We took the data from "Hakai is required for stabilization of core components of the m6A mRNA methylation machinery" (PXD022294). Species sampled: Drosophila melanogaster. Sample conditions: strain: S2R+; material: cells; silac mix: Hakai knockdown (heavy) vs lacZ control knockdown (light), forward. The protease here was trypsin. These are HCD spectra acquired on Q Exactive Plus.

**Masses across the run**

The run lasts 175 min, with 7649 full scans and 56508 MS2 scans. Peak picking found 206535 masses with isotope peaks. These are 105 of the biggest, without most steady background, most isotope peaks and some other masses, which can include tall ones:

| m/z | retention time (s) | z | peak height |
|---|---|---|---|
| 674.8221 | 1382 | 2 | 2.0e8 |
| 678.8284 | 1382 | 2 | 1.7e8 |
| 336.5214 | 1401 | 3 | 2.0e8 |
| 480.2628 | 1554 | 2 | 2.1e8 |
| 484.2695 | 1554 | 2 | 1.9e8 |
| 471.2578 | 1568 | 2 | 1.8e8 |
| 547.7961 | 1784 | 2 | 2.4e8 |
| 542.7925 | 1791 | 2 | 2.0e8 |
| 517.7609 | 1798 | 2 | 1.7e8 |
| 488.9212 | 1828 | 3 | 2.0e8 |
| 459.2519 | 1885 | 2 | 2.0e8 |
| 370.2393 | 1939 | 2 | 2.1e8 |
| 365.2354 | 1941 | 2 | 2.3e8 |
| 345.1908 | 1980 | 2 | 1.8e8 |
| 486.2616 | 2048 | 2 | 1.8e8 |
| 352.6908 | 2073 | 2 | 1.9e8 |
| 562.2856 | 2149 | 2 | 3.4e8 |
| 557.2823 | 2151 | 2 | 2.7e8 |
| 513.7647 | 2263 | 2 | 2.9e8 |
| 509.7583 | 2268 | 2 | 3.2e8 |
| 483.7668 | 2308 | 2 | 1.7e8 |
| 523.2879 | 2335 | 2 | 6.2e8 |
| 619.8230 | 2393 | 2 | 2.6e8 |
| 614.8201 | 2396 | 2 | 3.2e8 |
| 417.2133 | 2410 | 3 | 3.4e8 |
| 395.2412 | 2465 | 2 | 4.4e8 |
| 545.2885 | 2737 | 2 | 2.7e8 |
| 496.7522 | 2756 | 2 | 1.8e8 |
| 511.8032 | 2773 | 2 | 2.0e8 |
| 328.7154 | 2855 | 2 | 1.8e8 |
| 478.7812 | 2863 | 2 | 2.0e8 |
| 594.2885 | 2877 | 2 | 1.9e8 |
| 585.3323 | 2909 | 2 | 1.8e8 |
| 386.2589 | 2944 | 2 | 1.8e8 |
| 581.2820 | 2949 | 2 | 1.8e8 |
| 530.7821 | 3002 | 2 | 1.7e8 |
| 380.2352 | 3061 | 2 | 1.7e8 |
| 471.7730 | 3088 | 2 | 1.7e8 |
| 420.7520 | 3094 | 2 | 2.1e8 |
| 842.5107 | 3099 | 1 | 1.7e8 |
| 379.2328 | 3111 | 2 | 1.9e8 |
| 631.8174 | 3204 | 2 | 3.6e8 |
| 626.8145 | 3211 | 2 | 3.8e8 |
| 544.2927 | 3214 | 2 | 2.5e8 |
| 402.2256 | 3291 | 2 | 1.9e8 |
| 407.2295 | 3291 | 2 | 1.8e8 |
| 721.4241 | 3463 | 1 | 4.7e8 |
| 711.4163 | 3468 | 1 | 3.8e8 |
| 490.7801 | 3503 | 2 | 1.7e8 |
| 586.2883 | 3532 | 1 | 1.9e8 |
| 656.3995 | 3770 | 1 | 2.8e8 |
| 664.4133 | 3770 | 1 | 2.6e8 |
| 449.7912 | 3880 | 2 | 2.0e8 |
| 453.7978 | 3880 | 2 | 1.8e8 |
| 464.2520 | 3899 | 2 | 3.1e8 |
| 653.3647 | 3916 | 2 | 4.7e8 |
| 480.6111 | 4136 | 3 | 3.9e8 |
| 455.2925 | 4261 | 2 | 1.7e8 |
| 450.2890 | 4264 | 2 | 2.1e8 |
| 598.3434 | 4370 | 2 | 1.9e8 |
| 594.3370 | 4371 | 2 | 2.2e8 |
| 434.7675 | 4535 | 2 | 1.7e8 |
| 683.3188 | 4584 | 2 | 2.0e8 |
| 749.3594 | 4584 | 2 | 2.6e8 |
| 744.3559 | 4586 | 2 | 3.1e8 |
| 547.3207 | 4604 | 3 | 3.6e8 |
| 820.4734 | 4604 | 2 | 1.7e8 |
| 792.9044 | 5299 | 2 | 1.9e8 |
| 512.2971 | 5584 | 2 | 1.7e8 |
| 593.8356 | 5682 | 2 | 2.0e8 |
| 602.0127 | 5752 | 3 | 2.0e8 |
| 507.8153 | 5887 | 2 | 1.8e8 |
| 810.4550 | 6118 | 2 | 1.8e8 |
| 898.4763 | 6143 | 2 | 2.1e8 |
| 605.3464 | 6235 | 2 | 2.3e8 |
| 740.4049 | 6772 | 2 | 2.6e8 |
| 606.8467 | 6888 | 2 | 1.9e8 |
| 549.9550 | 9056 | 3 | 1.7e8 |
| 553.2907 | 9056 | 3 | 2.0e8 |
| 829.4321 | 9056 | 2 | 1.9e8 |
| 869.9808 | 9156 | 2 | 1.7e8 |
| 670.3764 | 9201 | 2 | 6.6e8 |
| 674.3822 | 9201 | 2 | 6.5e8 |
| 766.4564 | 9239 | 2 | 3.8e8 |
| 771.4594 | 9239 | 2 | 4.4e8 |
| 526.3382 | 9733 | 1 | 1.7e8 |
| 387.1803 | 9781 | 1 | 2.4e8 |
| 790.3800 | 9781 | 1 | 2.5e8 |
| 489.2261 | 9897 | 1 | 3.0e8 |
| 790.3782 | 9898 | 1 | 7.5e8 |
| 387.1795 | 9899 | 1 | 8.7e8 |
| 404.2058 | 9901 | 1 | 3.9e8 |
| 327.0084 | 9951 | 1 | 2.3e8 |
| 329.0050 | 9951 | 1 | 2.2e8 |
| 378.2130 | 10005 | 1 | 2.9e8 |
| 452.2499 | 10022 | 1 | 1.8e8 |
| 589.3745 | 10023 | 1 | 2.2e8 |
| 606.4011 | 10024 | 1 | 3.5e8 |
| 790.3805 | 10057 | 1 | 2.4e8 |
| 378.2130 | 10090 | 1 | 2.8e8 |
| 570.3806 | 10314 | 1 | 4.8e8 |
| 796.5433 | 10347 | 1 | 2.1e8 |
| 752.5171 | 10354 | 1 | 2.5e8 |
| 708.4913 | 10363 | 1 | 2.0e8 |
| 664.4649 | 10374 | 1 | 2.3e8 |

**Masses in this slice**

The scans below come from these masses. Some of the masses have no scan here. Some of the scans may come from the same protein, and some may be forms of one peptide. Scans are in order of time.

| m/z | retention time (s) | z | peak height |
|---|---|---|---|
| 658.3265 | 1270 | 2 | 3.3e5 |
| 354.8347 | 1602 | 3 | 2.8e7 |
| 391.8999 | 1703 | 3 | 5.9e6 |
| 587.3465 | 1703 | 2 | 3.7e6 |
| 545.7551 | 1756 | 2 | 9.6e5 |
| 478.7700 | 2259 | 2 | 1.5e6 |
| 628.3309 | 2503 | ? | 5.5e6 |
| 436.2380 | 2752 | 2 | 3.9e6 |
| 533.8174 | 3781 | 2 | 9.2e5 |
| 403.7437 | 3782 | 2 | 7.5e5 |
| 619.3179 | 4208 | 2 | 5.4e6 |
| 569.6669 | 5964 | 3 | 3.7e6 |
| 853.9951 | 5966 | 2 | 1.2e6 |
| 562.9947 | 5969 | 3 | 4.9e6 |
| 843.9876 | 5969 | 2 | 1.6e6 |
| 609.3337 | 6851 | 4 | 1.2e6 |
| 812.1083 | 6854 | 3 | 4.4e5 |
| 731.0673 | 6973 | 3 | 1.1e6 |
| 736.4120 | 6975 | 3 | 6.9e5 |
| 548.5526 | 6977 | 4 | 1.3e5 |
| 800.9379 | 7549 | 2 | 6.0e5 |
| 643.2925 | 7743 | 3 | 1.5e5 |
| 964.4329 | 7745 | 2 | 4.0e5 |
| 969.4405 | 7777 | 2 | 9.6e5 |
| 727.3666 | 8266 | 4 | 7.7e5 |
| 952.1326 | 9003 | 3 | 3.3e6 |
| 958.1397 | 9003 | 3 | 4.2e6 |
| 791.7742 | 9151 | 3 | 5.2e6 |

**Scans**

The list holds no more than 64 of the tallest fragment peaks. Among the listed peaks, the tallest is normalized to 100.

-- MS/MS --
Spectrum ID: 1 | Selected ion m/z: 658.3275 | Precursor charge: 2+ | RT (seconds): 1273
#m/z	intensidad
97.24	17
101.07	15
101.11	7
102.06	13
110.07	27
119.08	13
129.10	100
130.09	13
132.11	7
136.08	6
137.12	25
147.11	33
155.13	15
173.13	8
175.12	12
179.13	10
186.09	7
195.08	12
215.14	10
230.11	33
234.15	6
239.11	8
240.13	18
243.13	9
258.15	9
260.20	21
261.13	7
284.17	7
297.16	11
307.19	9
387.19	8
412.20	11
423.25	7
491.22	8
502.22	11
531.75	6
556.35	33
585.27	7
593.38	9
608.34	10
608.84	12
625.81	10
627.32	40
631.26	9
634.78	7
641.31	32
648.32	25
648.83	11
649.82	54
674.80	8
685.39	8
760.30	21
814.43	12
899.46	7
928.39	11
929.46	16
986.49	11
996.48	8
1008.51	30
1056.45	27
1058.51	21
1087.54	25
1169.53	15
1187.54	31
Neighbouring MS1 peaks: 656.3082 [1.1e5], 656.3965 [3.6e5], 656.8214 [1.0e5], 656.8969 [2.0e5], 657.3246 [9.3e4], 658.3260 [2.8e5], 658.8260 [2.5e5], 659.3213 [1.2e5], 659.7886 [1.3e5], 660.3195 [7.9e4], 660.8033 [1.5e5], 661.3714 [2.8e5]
Suggested sequence: KEEDEEPAQIK
Est. probability: 0.99
Protein: EG:100G10.6 protein (Lint-O, O76866)
Labelled peaks:
mz,ion
101.07,Q immonium
101.11,a1
102.06,E immonium
129.10,y1-H2O
130.09,y1-NH3
147.11,y1
240.13,b2-H2O
258.15,b2
260.20,y2
297.16,PAQ internal
387.19,b3
502.22,b4
556.35,y5
585.27,b10 2+
631.26,b5
649.82,p-NH3 2+
685.39,y6
760.30,b6
814.43,y7
928.39,b8
929.46,y8
1056.45,b9
1058.51,y9
1169.53,b10
1187.54,y10

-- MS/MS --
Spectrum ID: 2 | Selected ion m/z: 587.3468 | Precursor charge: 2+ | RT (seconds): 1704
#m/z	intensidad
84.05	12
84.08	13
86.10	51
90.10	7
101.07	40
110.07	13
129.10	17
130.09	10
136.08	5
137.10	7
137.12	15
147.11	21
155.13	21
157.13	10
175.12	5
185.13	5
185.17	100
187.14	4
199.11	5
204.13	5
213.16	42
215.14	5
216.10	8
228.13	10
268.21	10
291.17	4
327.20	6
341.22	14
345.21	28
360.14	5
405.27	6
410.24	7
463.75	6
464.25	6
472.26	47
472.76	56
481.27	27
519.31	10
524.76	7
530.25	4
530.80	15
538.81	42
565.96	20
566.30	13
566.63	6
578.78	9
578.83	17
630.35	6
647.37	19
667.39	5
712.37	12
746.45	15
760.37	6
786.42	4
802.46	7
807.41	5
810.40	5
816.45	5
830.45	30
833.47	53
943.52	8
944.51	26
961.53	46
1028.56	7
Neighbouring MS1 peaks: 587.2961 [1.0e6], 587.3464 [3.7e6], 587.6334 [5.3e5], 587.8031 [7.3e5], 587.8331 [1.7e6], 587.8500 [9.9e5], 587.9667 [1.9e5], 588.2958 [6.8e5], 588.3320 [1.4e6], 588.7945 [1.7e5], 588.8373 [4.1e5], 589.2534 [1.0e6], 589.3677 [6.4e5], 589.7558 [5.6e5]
Suggested sequence: LVQSVQNHIK(+8.01)
Est. probability: 0.99
Protein: Thioredoxin reductase 1, mitochondrial (Trxr1, P91938)
Labelled peaks:
mz,ion
84.05,Q-NH3 immonium
86.10,L/I immonium
101.07,Q immonium
110.07,H immonium
137.12,y1-H2O
155.13,y1
185.17,a2
213.16,b2
216.10,QS internal
228.13,VQ internal
268.21,y2
341.22,b3
405.27,y3
410.24,b4-H2O
472.26,y8-H2O 2+
472.76,y8-NH3 2+
481.27,y8 2+
519.31,y4
530.80,y9 2+
578.83,p-NH3 2+
630.35,y5-NH3
647.37,y5
746.45,y6
816.45,y7-NH3
833.47,y7
943.52,y8-H2O
944.51,y8-NH3
961.53,y8

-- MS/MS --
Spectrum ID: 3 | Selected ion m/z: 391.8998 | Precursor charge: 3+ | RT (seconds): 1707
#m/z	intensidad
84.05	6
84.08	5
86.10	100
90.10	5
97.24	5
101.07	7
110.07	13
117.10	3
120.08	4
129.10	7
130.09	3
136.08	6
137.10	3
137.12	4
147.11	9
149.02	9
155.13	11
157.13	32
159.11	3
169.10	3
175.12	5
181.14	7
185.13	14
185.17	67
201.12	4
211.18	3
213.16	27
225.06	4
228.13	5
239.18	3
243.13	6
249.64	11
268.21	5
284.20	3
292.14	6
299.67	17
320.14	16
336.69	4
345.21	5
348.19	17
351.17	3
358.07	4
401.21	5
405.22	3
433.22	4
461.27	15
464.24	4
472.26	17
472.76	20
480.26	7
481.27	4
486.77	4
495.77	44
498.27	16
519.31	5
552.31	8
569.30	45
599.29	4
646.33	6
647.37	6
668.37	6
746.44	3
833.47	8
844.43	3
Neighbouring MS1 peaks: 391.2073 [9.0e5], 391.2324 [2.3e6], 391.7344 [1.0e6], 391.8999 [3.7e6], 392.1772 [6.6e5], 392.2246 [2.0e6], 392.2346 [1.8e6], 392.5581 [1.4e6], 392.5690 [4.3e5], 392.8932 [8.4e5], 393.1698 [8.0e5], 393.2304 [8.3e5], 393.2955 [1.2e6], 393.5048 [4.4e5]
The same neutral mass as scan 2, in a different charge state and at about the same time. The peaks in common include that scan's b2, y1, y2, y4, y5, y6, y7 and y8 2+.
Suggested sequence: LVQSVQNHIK(+8.01)
Est. probability: 0.99
Protein: Thioredoxin reductase 1, mitochondrial (Trxr1, P91938)
Labelled peaks:
mz,ion
84.05,Q-NH3 immonium
86.10,L/I immonium
101.07,Q immonium
110.07,H immonium
137.12,y1-H2O
155.13,y1
185.17,a2
213.16,b2
228.13,VQ internal
268.21,y2
472.26,y8-H2O 2+
472.76,y8-NH3 2+
481.27,y8 2+
519.31,y4
647.37,y5
746.44,y6
833.47,y7

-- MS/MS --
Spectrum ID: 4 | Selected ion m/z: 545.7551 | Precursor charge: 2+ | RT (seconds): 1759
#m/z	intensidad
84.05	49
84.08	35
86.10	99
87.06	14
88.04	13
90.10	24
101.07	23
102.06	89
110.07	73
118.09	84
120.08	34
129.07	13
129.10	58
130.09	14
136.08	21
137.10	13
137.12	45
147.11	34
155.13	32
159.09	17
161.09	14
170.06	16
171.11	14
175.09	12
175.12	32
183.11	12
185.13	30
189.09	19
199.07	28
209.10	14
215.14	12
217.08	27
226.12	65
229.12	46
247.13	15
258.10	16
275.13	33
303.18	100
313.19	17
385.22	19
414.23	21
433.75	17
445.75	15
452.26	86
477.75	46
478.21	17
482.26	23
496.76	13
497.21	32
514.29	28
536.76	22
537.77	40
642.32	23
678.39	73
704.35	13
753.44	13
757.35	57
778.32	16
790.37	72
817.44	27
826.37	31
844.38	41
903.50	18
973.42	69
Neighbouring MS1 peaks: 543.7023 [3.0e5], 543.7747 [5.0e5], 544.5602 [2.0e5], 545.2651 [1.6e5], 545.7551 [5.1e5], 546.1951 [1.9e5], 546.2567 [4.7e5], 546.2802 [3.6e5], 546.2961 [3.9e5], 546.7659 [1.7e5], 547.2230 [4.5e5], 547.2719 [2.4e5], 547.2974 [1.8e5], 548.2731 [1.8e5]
Suggested sequence: RLDEQDSEV
Est. probability: 0.99
Protein: MIP04667p (CG18249-RA, C1C578)
Labelled peaks:
mz,ion
84.05,E-H2O immonium
86.10,L/I immonium
88.04,D immonium
101.07,Q immonium
102.06,E immonium
118.09,y1
229.12,y2-H2O
247.13,y2
385.22,b3
478.21,b8-H2O 2+
642.32,b5
757.35,b6
826.37,b7-H2O
844.38,b7
973.42,b8

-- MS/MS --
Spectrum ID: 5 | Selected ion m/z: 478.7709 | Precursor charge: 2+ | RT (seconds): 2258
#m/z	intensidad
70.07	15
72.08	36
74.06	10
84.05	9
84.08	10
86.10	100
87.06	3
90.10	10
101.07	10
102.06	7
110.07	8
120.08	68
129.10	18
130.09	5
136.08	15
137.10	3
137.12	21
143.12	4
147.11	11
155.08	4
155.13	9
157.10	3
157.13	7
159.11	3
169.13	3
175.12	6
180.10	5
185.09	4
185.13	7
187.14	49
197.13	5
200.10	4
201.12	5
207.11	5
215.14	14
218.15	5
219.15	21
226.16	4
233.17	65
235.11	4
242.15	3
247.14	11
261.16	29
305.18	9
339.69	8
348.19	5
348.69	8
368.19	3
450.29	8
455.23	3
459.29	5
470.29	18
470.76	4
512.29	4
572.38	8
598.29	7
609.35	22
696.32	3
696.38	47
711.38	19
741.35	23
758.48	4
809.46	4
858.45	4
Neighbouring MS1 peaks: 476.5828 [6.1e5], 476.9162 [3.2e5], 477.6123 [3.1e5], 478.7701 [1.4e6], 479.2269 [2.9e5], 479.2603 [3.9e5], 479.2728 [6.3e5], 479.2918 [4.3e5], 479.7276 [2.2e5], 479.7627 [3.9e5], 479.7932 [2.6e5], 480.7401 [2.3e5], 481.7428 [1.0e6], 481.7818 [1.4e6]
Suggested sequence: FLSPAQASK(+8.01)
Est. probability: 0.98
Protein: Smooth, isoform T (sm, A0A0B4K7I2)
Labelled peaks:
mz,ion
70.07,P immonium
84.05,Q-NH3 immonium
86.10,L/I immonium
101.07,Q immonium
120.08,F immonium
137.12,y1-H2O
155.13,y1
157.10,SP-CO internal
185.09,SP internal
200.10,AQ internal
201.12,LS internal
233.17,a2
261.16,b2
305.18,y6 2+
339.69,y7-H2O 2+
348.19,b3
348.69,y7 2+
368.19,PAQA internal
455.23,PAQAS internal
512.29,y5
609.35,y6
696.38,y7
809.46,y8

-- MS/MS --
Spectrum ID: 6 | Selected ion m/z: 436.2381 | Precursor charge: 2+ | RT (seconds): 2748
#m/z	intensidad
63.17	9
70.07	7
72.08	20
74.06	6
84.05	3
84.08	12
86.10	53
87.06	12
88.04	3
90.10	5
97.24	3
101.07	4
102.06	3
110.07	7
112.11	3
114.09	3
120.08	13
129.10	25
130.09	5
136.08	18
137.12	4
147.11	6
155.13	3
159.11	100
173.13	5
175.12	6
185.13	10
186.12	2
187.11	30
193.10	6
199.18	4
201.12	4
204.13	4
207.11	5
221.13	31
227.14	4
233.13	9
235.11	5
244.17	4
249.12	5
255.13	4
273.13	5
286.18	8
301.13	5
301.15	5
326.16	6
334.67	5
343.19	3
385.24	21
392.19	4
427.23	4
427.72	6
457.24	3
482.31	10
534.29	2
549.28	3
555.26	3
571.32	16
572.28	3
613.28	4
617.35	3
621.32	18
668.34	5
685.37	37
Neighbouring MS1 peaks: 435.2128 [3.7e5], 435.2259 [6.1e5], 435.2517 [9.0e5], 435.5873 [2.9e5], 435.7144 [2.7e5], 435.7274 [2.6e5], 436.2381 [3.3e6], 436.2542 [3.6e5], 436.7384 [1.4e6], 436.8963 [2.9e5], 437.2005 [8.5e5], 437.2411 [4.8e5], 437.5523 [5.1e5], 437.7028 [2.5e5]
Suggested sequence: SVNWVTR(+10.01)
Est. probability: 0.98
Protein: Thioredoxin reductase 1, mitochondrial (Trxr1, P91938) (or a close relative)
Labelled peaks:
mz,ion
72.08,V immonium
74.06,T immonium
87.06,N immonium
159.11,a2
173.13,VT-CO internal
185.13,y1
187.11,b2
201.12,VT internal
273.13,NW-CO internal
286.18,y2
301.13,NW internal
301.15,b3
334.67,y5-NH3 2+
343.19,y5 2+
385.24,y3
427.23,p-H2O 2+
427.72,p-NH3 2+
571.32,y4
668.34,y5-NH3
685.37,y5

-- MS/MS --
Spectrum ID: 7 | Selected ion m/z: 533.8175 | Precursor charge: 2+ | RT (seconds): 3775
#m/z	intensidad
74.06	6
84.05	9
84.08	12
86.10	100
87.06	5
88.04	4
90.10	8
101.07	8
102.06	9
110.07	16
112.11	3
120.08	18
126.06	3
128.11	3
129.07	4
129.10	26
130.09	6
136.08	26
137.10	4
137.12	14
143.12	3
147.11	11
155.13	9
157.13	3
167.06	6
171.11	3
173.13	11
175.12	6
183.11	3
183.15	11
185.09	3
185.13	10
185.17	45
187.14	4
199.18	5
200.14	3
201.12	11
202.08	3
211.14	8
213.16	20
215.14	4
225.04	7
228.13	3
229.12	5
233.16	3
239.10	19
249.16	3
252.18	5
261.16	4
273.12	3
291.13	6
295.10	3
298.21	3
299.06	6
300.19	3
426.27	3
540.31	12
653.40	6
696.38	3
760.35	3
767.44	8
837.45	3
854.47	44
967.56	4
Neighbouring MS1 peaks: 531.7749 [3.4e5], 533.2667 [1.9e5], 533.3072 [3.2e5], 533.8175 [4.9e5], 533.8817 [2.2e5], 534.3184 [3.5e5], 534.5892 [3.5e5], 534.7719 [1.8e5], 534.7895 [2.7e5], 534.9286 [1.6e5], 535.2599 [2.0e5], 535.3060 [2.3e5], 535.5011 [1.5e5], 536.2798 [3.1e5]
Suggested sequence: VLSNLNQLR(+10.01)
Est. probability: 0.99
Protein: Kelch-like protein diablo (Ipp, Q9VK21)
Labelled peaks:
mz,ion
84.05,Q-NH3 immonium
86.10,L/I immonium
87.06,N immonium
101.07,Q immonium
173.13,LS-CO internal
183.11,LS-H2O internal
185.13,y1
185.17,a2
200.14,NL-CO internal
201.12,LS internal
202.08,SN internal
213.16,b2
228.13,NL internal
298.21,y2
300.19,b3
426.27,y3
540.31,y4
653.40,y5
767.44,y6
837.45,y7-NH3
854.47,y7
967.56,y8

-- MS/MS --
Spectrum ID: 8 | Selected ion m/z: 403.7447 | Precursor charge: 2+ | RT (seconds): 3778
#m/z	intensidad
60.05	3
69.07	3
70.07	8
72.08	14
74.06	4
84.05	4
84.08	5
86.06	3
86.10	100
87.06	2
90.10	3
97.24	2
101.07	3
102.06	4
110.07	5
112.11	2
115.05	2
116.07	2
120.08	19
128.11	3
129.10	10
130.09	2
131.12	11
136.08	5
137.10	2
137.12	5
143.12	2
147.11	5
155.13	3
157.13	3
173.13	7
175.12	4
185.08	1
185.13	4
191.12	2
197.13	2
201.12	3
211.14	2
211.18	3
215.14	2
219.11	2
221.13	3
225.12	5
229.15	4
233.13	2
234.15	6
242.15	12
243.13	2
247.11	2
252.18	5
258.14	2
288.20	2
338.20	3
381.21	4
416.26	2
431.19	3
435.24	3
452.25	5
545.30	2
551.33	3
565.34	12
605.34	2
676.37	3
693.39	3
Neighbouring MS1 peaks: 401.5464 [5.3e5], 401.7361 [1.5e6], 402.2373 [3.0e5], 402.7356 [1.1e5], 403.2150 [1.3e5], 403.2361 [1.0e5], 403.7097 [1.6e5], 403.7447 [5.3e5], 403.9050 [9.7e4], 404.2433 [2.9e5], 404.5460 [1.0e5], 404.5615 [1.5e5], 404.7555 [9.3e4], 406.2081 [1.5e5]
Suggested sequence: IQIAFSK
Est. probability: 0.99
Protein: Smooth, isoform T (sm, A0A0B4K7I2)
Labelled peaks:
mz,ion
60.05,S immonium
84.05,Q-NH3 immonium
84.08,K-NH3 immonium
86.10,L/I immonium
101.07,Q immonium
120.08,F immonium
129.10,y1-H2O
130.09,y1-NH3
147.11,y1
157.13,IA-CO internal
185.13,IA internal
191.12,AF-CO internal
219.11,AF internal
225.12,b2-NH3
234.15,y2
242.15,b2
338.20,y6-H2O 2+
381.21,y3
452.25,y4
565.34,y5
676.37,y6-NH3
693.39,y6

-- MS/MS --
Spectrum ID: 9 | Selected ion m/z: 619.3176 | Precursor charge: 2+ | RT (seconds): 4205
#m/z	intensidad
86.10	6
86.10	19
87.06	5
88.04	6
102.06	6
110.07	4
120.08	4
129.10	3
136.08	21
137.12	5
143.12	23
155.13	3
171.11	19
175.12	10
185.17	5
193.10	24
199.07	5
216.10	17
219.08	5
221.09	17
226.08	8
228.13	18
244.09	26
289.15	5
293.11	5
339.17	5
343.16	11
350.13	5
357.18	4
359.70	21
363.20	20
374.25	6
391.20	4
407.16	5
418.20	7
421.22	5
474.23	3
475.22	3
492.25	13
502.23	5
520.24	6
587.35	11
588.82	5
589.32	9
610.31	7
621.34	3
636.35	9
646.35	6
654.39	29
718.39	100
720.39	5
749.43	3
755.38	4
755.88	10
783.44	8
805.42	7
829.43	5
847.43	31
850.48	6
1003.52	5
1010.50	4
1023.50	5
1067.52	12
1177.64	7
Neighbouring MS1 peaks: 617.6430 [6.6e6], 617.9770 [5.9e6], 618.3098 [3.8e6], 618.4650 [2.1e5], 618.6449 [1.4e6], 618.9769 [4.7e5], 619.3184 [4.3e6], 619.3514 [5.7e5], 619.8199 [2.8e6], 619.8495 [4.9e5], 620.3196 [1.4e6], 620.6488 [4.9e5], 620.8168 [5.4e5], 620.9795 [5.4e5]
Suggested sequence: GLGYEPTVM(+15.99)VR
Est. probability: 0.99
Protein: Thioredoxin reductase 1, mitochondrial (Trxr1, P91938) (or a close relative)
Labelled peaks:
mz,ion
86.10,L/I immonium
102.06,E immonium
136.08,Y immonium
143.12,a2
171.11,b2
175.12,y1
193.10,GY-CO internal
221.09,GY internal
228.13,b3
293.11,YE internal
350.13,GYE internal
359.70,y6 2+
363.20,a4
391.20,b4
421.22,y3
492.25,a5
502.23,b5-H2O
520.24,b5
610.31,p-H2O 2+
621.34,y5
654.39,y6-CH4SO
718.39,y6
783.44,y7-CH4SO
829.43,y7-H2O
847.43,y7
1003.52,y9-CH4SO
1010.50,y8
1067.52,y9

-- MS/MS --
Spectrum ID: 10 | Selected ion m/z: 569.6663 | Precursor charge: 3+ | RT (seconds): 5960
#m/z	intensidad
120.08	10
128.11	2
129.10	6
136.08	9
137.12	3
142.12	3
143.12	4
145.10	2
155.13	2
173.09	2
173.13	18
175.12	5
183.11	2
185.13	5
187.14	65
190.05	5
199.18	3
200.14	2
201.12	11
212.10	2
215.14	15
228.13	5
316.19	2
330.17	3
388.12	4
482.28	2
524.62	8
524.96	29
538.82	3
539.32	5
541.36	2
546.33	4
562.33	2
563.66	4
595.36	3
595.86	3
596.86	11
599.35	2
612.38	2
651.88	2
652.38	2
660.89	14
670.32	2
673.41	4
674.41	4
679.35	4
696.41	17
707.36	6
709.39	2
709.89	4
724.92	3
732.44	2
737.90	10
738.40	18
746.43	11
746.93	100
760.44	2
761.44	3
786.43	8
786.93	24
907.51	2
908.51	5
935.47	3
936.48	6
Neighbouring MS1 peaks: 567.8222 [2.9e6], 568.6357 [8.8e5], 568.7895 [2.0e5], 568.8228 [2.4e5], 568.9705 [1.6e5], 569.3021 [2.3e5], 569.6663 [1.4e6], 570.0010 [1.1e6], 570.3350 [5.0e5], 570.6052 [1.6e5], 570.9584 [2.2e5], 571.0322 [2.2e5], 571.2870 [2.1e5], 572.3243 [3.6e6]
Suggested sequence: TITAQTFVIAVGGR(+10.01)PR(+10.01)
Est. probability: 0.99
Protein: Thioredoxin reductase 1, mitochondrial (Trxr1, P91938)
Labelled peaks:
mz,ion
120.08,F immonium
145.10,TA-CO internal
173.09,TA internal
185.13,y1
187.14,a2
215.14,b2
228.13,AVG internal
316.19,b3
546.33,y10 2+
562.33,y5
563.66,p-H2O 3+
596.86,y11 2+
651.88,y12-H2O 2+
652.38,y12-NH3 2+
660.89,y12 2+
696.41,y13 2+
732.44,y7
746.93,y14 2+

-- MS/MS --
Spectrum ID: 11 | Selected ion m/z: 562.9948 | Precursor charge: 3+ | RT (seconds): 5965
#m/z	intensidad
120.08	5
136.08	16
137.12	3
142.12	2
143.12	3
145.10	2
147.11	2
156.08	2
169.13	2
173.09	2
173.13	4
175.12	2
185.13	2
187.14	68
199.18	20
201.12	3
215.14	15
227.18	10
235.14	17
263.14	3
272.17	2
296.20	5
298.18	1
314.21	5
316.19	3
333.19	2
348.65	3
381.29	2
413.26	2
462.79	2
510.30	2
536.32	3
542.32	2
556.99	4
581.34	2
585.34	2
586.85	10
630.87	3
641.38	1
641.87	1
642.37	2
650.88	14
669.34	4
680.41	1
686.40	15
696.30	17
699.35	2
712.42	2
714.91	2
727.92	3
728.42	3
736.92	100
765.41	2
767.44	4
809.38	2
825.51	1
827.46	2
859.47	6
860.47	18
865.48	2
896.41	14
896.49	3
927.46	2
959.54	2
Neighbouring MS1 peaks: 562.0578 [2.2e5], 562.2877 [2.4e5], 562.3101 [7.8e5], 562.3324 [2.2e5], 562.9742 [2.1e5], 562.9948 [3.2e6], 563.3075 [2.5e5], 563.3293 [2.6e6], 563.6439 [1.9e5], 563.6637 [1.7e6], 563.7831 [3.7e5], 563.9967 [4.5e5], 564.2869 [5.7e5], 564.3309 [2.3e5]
Relative to scan 10, the neutral mass is about 20.01 Da lighter. Recurring here: scan 10's b2 and b3. Moved by the same mass, divided by the ion's charge: scan 10's y5 to 542.32, y7 to 712.42, y10 2+ to 536.32, y11 2+ to 586.85, y12 2+ to 650.88.
Suggested sequence: TITAQTFVIAVGGRPR
Est. probability: 0.99
Protein: Thioredoxin reductase 1, mitochondrial (Trxr1, P91938)
Labelled peaks:
mz,ion
120.08,F immonium
145.10,TA-CO internal
173.09,TA internal
175.12,y1
185.13,IA internal
187.14,a2
215.14,b2
272.17,y2
298.18,b3-H2O
316.19,b3
413.26,y8 2+
462.79,y9 2+
536.32,y10 2+
542.32,y5
556.99,p-H2O 3+
586.85,y11 2+
641.38,y6
641.87,y12-H2O 2+
642.37,y12-NH3 2+
650.88,y12 2+
686.40,y13 2+
712.42,y7
727.92,y14-H2O 2+
728.42,y14-H2O 2+ 13C
736.92,y14 2+
825.51,y8
Likely co-fragmented peptide: LLESGIIQIH, charge 2, m/z 561.83; its peaks: y1 156.08, b2 227.18, y4 510.30, y6 680.41, y7 767.44, y8 896.49

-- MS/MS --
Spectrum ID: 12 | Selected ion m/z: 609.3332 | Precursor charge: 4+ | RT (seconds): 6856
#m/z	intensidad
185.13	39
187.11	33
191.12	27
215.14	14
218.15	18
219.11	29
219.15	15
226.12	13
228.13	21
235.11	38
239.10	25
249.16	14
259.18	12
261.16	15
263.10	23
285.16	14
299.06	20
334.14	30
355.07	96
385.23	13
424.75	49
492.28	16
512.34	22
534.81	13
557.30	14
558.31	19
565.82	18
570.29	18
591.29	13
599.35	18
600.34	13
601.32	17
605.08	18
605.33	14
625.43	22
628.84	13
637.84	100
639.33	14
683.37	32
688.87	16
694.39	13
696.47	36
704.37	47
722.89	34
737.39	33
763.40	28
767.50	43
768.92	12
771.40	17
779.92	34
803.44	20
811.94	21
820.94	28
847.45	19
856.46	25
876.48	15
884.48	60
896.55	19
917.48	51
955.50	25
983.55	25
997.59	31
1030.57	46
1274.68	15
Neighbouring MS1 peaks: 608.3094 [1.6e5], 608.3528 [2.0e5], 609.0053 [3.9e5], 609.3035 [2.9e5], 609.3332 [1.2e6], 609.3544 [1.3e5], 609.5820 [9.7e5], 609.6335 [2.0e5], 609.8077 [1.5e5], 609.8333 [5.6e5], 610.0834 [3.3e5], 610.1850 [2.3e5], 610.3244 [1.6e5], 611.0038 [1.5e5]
Suggested sequence: DKKVEYINGLGSFVDSHTLLAK
Est. probability: 0.99
Protein: Thioredoxin reductase 1, mitochondrial (Trxr1, P91938)
Labelled peaks:
mz,ion
218.15,y2
226.12,b2-H2O
228.13,GLG internal
285.16,ING internal
385.23,y7 2+
492.28,y9 2+
557.30,y10-NH3 2+
565.82,y10 2+
600.34,b5
605.08,p-NH3 4+
605.33,p-NH3 4+ 13C
628.84,y12-H2O 2+
637.84,y12 2+
694.39,y13 2+
722.89,y14 2+
763.40,b6
771.40,y15-NH3 2+
779.92,y15 2+
876.48,b7
983.55,y9
1274.68,y12

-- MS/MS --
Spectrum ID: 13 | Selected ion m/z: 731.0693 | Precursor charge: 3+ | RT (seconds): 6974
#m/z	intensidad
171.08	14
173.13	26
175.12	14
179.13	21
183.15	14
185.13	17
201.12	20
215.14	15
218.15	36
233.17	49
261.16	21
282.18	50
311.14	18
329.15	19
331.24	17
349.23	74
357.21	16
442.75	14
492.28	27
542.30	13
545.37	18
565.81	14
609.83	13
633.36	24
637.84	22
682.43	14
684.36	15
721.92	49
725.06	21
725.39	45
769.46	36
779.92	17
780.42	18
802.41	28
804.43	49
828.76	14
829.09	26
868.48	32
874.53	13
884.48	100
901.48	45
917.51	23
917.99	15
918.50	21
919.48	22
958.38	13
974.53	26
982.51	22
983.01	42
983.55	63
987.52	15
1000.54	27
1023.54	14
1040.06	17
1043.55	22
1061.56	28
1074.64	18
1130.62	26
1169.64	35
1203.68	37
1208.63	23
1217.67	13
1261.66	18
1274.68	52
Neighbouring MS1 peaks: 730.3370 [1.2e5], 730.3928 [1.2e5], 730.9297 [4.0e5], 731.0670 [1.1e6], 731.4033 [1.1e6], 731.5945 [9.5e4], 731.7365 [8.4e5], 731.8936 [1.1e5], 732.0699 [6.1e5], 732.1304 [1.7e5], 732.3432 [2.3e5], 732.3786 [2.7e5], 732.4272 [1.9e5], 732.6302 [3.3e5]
Compared with scan 12, the neutral mass is about 243.12 Da lighter. Recurring here: scan 12's y2, y9, y9 2+, y10 2+, y12, y12 2+ and y15 2+. Shifted by that mass: scan 12's b5 to 357.21 (b3 here), b7 to 633.36 (b5 here).
Suggested sequence: KVEYINGLGSFVDSHTLLAK
Est. probability: 0.99
Protein: Thioredoxin reductase 1, mitochondrial (Trxr1, P91938)
Labelled peaks:
mz,ion
185.13,LA internal
201.12,y2-NH3
215.14,TL internal
218.15,y2
331.24,y3
357.21,b3
442.75,y8 2+
492.28,y9 2+
545.37,y5
565.81,y10 2+
633.36,b5
637.84,y12 2+
682.43,y6
725.06,p-H2O 3+
725.39,p-NH3 3+
769.46,y7
779.92,y15 2+
780.42,y15 2+ 13C
804.43,b7
884.48,y8
917.51,b8
917.99,y17 2+
918.50,y17 2+ 13C
974.53,b9
982.51,y18 2+
983.01,y18 2+ 13C
983.55,y9
987.52,b18 2+
1023.54,y19-NH3 2+
1043.55,b10-H2O
1061.56,b10
1130.62,y10
1208.63,b11
1274.68,y12

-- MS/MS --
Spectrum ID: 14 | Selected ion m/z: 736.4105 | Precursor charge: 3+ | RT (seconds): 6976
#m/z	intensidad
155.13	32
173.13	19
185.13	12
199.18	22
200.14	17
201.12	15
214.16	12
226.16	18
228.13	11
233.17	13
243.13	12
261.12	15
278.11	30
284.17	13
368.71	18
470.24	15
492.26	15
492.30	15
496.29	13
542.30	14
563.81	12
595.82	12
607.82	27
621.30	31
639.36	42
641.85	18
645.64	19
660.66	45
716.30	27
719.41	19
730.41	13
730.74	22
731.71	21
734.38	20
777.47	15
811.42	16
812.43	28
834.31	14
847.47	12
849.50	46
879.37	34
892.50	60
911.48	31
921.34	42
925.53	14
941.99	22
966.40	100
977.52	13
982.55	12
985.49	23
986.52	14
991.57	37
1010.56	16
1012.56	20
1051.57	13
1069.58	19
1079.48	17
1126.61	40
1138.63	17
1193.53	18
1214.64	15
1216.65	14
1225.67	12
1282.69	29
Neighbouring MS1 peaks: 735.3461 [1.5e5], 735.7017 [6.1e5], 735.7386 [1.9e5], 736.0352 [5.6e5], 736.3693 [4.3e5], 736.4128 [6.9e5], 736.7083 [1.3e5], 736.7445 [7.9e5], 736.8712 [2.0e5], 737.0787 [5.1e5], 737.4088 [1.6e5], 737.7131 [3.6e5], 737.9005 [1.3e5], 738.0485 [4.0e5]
Suggested sequence: K(+8.01)VEYINGLGSFVDSHTLLAK(+8.01)
Est. probability: 0.99
Protein: Thioredoxin reductase 1, mitochondrial (Trxr1, P91938)
Labelled peaks:
mz,ion
155.13,y1
226.16,y2
228.13,GLG internal
496.29,y9 2+
641.85,y12 2+
730.41,p-H2O 3+
730.74,p-H2O 3+ 13C
777.47,y7
892.50,y8
925.53,b8
977.52,y18-H2O 2+
982.55,b9
986.52,y18 2+
991.57,y9
1051.57,b10-H2O
1069.58,b10
1138.63,y10
1216.65,b11
1225.67,y11
1282.69,y12

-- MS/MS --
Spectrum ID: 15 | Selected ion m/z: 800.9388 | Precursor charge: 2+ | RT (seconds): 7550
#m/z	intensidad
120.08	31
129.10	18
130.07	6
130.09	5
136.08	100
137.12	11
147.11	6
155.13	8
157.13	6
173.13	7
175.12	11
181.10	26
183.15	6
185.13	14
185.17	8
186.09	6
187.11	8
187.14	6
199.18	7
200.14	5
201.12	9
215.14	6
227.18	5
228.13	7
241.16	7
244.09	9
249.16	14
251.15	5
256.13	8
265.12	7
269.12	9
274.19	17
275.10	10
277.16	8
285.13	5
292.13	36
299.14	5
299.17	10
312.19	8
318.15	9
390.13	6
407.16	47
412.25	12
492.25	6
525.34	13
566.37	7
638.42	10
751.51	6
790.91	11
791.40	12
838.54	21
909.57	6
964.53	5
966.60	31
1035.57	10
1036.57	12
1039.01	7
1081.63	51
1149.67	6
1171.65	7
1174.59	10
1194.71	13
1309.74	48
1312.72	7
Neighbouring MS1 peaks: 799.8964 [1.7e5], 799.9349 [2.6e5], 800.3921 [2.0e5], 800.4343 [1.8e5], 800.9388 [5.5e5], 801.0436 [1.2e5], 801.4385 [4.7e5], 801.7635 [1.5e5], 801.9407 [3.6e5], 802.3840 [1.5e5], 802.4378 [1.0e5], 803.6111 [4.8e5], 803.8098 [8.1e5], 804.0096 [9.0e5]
Suggested sequence: YQDIDGASLLLLNR(+10.01)
Est. probability: 0.90
Protein: EG:100G10.6 protein (Lint-O, O76866)
Labelled peaks:
mz,ion
136.08,Y immonium
173.13,SL-CO internal
185.13,y1
199.18,LL-CO internal
200.14,LN-CO internal
201.12,SL internal
227.18,LL internal
228.13,LN internal
244.09,QD internal
275.10,b2-NH3
292.13,b2
299.17,y2
390.13,b3-NH3
407.16,b3
412.25,y3
525.34,y4
638.42,y5
751.51,y6
838.54,y7
909.57,y8
966.60,y9
1081.63,y10
1194.71,y11
1309.74,y12

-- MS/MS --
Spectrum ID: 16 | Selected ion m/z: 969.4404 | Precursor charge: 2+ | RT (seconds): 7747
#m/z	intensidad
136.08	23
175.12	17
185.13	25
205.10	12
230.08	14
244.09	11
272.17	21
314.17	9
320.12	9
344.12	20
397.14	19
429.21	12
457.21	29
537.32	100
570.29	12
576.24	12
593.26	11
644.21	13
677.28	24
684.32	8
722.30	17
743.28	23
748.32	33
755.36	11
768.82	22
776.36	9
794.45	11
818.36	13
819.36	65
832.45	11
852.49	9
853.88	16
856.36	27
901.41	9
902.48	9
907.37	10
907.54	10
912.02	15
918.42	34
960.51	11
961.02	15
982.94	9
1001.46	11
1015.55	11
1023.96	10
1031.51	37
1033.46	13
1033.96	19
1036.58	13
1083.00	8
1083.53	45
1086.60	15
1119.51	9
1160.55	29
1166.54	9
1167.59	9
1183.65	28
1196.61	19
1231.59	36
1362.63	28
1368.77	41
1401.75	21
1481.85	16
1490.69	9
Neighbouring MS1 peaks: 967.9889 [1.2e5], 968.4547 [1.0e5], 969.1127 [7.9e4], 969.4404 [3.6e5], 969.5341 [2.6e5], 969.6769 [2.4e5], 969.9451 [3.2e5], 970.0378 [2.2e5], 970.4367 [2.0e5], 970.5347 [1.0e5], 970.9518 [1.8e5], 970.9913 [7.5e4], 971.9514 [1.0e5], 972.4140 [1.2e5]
Suggested sequence: GFDQQMAELVAASM(+15.99)EER(+10.01)
Est. probability: 0.99
Protein: Thioredoxin reductase 1, mitochondrial (Trxr1, P91938)
Labelled peaks:
mz,ion
185.13,y1
205.10,b2
314.17,y2
320.12,b3
576.24,b5
677.28,y5
684.32,y6-CH4SO
748.32,y6
755.36,y7-CH4SO
819.36,y7
907.37,b8
918.42,y8
1031.51,y9
1119.51,b10
1160.55,y10
1167.59,y11-CH4SO
1231.59,y11
1362.63,y12
1490.69,y13

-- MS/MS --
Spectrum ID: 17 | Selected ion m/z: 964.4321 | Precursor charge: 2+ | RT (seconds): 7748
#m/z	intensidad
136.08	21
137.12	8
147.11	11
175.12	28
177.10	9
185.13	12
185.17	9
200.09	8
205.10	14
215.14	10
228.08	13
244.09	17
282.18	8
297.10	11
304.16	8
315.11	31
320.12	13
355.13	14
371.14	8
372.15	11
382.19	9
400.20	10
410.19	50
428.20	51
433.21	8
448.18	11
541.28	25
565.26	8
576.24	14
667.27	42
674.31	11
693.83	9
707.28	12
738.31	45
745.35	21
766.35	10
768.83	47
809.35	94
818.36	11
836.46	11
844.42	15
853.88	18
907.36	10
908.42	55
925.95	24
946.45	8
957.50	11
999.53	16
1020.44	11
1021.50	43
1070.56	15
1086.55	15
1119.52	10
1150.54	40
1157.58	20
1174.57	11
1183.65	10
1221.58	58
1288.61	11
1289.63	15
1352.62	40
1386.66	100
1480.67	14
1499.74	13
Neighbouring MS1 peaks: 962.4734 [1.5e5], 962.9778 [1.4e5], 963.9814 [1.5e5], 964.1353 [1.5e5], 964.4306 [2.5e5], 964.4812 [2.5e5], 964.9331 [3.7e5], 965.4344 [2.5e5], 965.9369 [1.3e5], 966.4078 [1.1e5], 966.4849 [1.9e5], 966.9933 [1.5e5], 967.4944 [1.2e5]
Against scan 16, the neutral mass is about 10.02 Da lighter. The peaks in common include that scan's b2, b3, b5, b8 and b10. Shifted by that mass: scan 16's y2 to 304.16, y5 to 667.27, y6 to 738.31, y7 to 809.35, y8 to 908.42.
Suggested sequence: GFDQQMAELVAASM(+15.99)EER
Est. probability: 0.99
Protein: Thioredoxin reductase 1, mitochondrial (Trxr1, P91938)
Labelled peaks:
mz,ion
175.12,y1
177.10,a2
205.10,b2
244.09,DQ internal
304.16,y2
320.12,b3
372.15,DQQ internal
433.21,y3
448.18,b4
576.24,b5
667.27,y5
674.31,y6-CH4SO
707.28,b6
738.31,y6
745.35,y7-CH4SO
809.35,y7
844.42,y8-CH4SO
853.88,y15-NH3 2+
907.36,b8
908.42,y8
957.50,y9-CH4SO
1021.50,y9
1086.55,y10-CH4SO
1119.52,b10
1150.54,y10
1157.58,y11-CH4SO
1221.58,y11
1288.61,y12-CH4SO
1289.63,y12-CH4SO 13C
1352.62,y12
1480.67,y13

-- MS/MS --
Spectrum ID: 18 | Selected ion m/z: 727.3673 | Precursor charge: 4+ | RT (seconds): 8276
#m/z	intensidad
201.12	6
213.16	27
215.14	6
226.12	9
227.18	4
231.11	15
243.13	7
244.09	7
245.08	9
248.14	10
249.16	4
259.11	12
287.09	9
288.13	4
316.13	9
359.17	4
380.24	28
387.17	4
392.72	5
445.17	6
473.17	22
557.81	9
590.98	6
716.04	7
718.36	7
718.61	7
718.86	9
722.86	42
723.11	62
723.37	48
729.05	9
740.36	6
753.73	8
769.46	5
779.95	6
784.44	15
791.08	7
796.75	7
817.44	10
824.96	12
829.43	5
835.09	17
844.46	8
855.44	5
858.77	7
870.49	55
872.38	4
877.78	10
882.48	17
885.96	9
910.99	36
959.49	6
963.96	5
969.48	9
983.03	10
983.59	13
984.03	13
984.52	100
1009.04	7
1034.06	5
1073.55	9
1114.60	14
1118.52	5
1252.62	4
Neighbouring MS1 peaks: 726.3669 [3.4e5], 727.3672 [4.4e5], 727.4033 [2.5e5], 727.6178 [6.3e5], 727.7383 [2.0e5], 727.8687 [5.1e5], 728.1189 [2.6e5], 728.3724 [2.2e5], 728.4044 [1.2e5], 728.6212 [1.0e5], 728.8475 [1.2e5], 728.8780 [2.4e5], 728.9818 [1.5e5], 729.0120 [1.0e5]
Suggested sequence: QFGADEIEVFHGYYK(+8.01)PTEFFIPQK(+8.01)
Est. probability: 0.99
Protein: Thioredoxin reductase 1, mitochondrial (Trxr1, P91938)
Labelled peaks:
mz,ion
244.09,GAD internal
248.14,a2
259.11,b2-NH3
316.13,b3-NH3
380.24,y3
387.17,b4-NH3
557.81,y9 2+
590.98,y14 3+
716.04,y17 3+
722.86,p-H2O 4+
723.11,p-NH3 4+
723.37,p-NH3 4+ 13C
753.73,y18 3+
796.75,y19 3+
817.44,y13 2+
835.09,y20 3+
858.77,y21 3+
872.38,b8-H2O
877.78,y22 3+
885.96,y14 2+
959.49,y15 2+
969.48,p 3+
1009.04,y16 2+
1073.55,y17 2+
1114.60,y9
1118.52,b10-H2O

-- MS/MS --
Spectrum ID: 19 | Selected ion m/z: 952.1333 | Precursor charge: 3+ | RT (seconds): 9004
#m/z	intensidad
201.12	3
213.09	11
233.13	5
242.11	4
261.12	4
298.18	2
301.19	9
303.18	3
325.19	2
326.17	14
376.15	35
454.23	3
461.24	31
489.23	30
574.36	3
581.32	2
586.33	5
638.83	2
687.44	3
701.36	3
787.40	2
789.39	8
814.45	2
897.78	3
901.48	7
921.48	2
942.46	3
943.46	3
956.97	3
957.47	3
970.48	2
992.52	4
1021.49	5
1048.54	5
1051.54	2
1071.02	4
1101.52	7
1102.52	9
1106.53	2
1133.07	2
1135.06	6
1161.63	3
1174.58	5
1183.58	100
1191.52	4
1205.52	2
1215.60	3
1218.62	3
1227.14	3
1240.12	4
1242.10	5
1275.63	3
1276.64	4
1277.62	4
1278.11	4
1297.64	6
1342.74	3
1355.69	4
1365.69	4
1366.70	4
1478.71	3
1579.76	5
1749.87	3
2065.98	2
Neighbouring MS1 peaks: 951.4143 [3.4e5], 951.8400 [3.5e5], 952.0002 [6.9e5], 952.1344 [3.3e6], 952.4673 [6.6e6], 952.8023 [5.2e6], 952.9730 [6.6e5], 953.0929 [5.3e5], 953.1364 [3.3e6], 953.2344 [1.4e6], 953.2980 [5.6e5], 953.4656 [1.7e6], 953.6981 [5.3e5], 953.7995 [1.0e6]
Suggested sequence: YPDIPGAVEYGITSDDLFSLDREPGK
Est. probability: 0.99
Protein: Thioredoxin reductase 1, mitochondrial (Trxr1, P91938)
Labelled peaks:
mz,ion
201.12,SL internal
213.09,PD internal
233.13,a2
261.12,b2
301.19,y3
325.19,PGAV internal
326.17,PDI internal
376.15,b3
454.23,PGAVE internal
461.24,a4
489.23,b4
581.32,y10 2+
586.33,y5
638.83,y11 2+
701.36,y6
814.45,y7
897.78,y25 3+
901.48,y8
942.46,b9
943.46,b9 13C
956.97,y17 2+
957.47,y17 2+ 13C
1021.49,y18 2+
1048.54,y9
1071.02,y19 2+
1135.06,y21 2+
1161.63,y10
1174.58,y22-H2O 2+
1183.58,y22 2+
1240.12,y23 2+
1275.63,b12
1276.64,y11
1297.64,y24 2+
1478.71,y13
1579.76,y14
1749.87,y16

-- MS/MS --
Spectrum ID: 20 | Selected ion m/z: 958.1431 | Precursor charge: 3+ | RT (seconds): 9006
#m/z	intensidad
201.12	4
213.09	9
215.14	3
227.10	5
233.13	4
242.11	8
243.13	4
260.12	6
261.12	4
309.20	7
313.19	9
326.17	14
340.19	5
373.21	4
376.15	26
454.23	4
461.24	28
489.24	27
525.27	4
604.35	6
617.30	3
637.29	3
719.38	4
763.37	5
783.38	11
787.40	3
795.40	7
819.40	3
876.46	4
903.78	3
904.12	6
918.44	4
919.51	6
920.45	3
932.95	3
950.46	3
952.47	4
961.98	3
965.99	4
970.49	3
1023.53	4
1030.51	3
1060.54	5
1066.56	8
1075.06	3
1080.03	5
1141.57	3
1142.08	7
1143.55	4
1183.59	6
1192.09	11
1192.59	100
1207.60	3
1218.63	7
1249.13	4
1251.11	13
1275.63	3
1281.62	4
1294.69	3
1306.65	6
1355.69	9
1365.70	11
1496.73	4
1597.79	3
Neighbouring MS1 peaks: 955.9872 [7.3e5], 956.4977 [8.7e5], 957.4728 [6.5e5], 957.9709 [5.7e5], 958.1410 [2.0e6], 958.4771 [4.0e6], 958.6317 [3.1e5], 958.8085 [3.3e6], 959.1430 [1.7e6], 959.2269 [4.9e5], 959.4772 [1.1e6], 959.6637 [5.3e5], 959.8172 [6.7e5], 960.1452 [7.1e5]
Against scan 19, this peptide measures about 18.03 Da heavier. Shared peaks include scan 19's b2, b3, b4 and b12. Moved by the same mass: that scan's y5 to 604.35, y6 to 719.38, y8 to 919.51, y9 to 1066.56, y11 to 1294.69.
Suggested sequence: YPDIPGAVEYGITSDDLFSLDR(+10.01)EPGK(+8.01)
Est. probability: 0.99
Protein: Thioredoxin reductase 1, mitochondrial (Trxr1, P91938)
Labelled peaks:
mz,ion
201.12,SL internal
213.09,PD internal
215.14,IT internal
227.10,EP internal
233.13,a2
261.12,b2
309.20,y3
326.17,PDI internal
376.15,b3
454.23,PGAVE internal
461.24,a4
489.24,b4
525.27,y9-NH3 2+
604.35,y5
617.30,PGAVEY internal
719.38,y6
795.40,b8-H2O
903.78,y25 3+
904.12,y25 3+ 13C
919.51,y8
952.47,p-NH3 3+
965.99,y17 2+
1030.51,y18 2+
1066.56,y9
1080.03,y19 2+
1183.59,y22-H2O 2+
1192.59,y22 2+
1249.13,y23 2+
1275.63,b12
1294.69,y11
1306.65,y24 2+
1496.73,y13
1597.79,y14

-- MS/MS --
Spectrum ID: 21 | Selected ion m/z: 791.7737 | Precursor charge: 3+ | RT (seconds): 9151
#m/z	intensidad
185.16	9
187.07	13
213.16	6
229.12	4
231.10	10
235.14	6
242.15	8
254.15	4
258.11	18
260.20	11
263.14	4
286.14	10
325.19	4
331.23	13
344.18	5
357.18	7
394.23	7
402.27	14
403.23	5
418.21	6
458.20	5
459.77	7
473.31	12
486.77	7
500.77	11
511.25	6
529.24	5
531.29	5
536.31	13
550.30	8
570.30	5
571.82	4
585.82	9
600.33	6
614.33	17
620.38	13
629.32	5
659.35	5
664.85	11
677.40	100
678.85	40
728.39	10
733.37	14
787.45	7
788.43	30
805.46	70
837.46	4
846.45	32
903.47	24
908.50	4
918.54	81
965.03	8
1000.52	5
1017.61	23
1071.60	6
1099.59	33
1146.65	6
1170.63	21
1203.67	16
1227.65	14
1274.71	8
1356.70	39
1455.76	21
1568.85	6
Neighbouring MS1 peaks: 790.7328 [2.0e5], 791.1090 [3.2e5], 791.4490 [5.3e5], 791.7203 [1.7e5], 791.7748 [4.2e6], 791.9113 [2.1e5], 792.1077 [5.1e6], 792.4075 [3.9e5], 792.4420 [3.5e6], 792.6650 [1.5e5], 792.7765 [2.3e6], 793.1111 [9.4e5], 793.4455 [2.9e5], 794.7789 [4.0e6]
Suggested sequence: VYGLHYIGPVAGEVIQGFAAALK
Est. probability: 0.99
Protein: Thioredoxin reductase 1, mitochondrial (Trxr1, P91938)
Labelled peaks:
mz,ion
185.16,VI-CO internal
187.07,GE internal
213.16,VI internal
229.12,EV internal
235.14,a2
242.15,IQ internal
254.15,GPV internal
258.11,AGE internal
260.20,y2
263.14,b2
286.14,GEV internal
325.19,GPVA internal
331.23,y3
357.18,VAGE internal
402.27,y4
403.23,y8 2+
459.77,y9 2+
473.31,y5
500.77,b9 2+
550.30,b10 2+
570.30,b5
585.82,b11 2+
614.33,b12 2+
620.38,y6
677.40,y7
678.85,b13 2+
728.39,b14 2+
733.37,b6
788.43,y8-NH3
805.46,y8
846.45,b7
903.47,b8
918.54,y9
1000.52,b9
1017.61,y10
1071.60,a10
1099.59,b10
1146.65,y11
1170.63,b11
1203.67,y12
1227.65,b12
1274.71,y13
1356.70,b13
1455.76,b14
1568.85,b15

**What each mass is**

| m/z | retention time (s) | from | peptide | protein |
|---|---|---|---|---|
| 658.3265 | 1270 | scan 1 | KEEDEEPAQIK | Lint-O |
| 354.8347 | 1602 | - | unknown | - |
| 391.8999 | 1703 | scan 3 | LVQSVQNHIK(+8.01) | Trxr1 |
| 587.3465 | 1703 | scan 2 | LVQSVQNHIK(+8.01) | Trxr1 |
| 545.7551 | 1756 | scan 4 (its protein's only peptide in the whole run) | RLDEQDSEV | MIP04667p (C1C578) (rests on one peptide) |
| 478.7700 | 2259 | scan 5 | FLSPAQASK(+8.01) | Smooth, isoform T (A0A0B4K7I2) |
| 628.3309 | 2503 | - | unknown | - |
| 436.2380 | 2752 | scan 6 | SVNWVTR(+10.01) | Trxr1 (or a close relative) |
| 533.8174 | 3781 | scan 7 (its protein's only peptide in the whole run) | VLSNLNQLR(+10.01) | Ipp (rests on one peptide) |
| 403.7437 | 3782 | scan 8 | IQIAFSK | Smooth, isoform T (A0A0B4K7I2) |
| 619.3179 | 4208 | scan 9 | GLGYEPTVM(+15.99)VR | Trxr1 (or a close relative) |
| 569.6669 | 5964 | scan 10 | TITAQTFVIAVGGR(+10.01)PR(+10.01) | Trxr1 |
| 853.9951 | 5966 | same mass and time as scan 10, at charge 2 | TITAQTFVIAVGGR(+10.01)PR(+10.01) | Trxr1 |
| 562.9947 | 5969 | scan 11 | TITAQTFVIAVGGRPR | Trxr1 |
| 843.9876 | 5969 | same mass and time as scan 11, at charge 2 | TITAQTFVIAVGGRPR | Trxr1 |
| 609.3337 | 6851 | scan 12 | DKKVEYINGLGSFVDSHTLLAK | Trxr1 |
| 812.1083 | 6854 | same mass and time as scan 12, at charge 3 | DKKVEYINGLGSFVDSHTLLAK | Trxr1 |
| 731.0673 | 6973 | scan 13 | KVEYINGLGSFVDSHTLLAK | Trxr1 |
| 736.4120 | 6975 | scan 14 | K(+8.01)VEYINGLGSFVDSHTLLAK(+8.01) | Trxr1 |
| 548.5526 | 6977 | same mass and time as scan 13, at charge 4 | KVEYINGLGSFVDSHTLLAK | Trxr1 |
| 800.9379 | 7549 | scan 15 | YQDIDGASLLLLNR(+10.01) | Lint-O |
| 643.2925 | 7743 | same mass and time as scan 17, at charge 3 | GFDQQMAELVAASM(+15.99)EER | Trxr1 |
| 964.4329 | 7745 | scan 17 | GFDQQMAELVAASM(+15.99)EER | Trxr1 |
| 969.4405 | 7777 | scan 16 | GFDQQMAELVAASM(+15.99)EER(+10.01) | Trxr1 |
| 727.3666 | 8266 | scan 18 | QFGADEIEVFHGYYK(+8.01)PTEFFIPQK(+8.01) | Trxr1 |
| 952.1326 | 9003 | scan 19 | YPDIPGAVEYGITSDDLFSLDREPGK | Trxr1 |
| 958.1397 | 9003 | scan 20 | YPDIPGAVEYGITSDDLFSLDR(+10.01)EPGK(+8.01) | Trxr1 |
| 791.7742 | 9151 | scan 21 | VYGLHYIGPVAGEVIQGFAAALK | Trxr1 |

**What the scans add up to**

- Scans 1 and 15: 2 peptides of EG:100G10.6 protein (Lint-O, O76866). These scans cover residues 315-325 and 396-409 of its 446 residues.
- Scans 2, 3, 6, 9, 10, 11, 12, 13, 14, 16, 17, 18, 19, 20 and 21: 10 peptides of Thioredoxin reductase 1, mitochondrial (Trxr1, P91938). These scans cover residues 204-220, 225-246, 253-294, 313-323, 329-345, 490-513 and 532-554 of its 596 residues. 2 of the peptides could also come from a close relative.
- Scans 5 and 8: 2 peptides of Smooth, isoform T (sm, A0A0B4K7I2). These scans cover residues 386-392 and 423-431 of its 552 residues.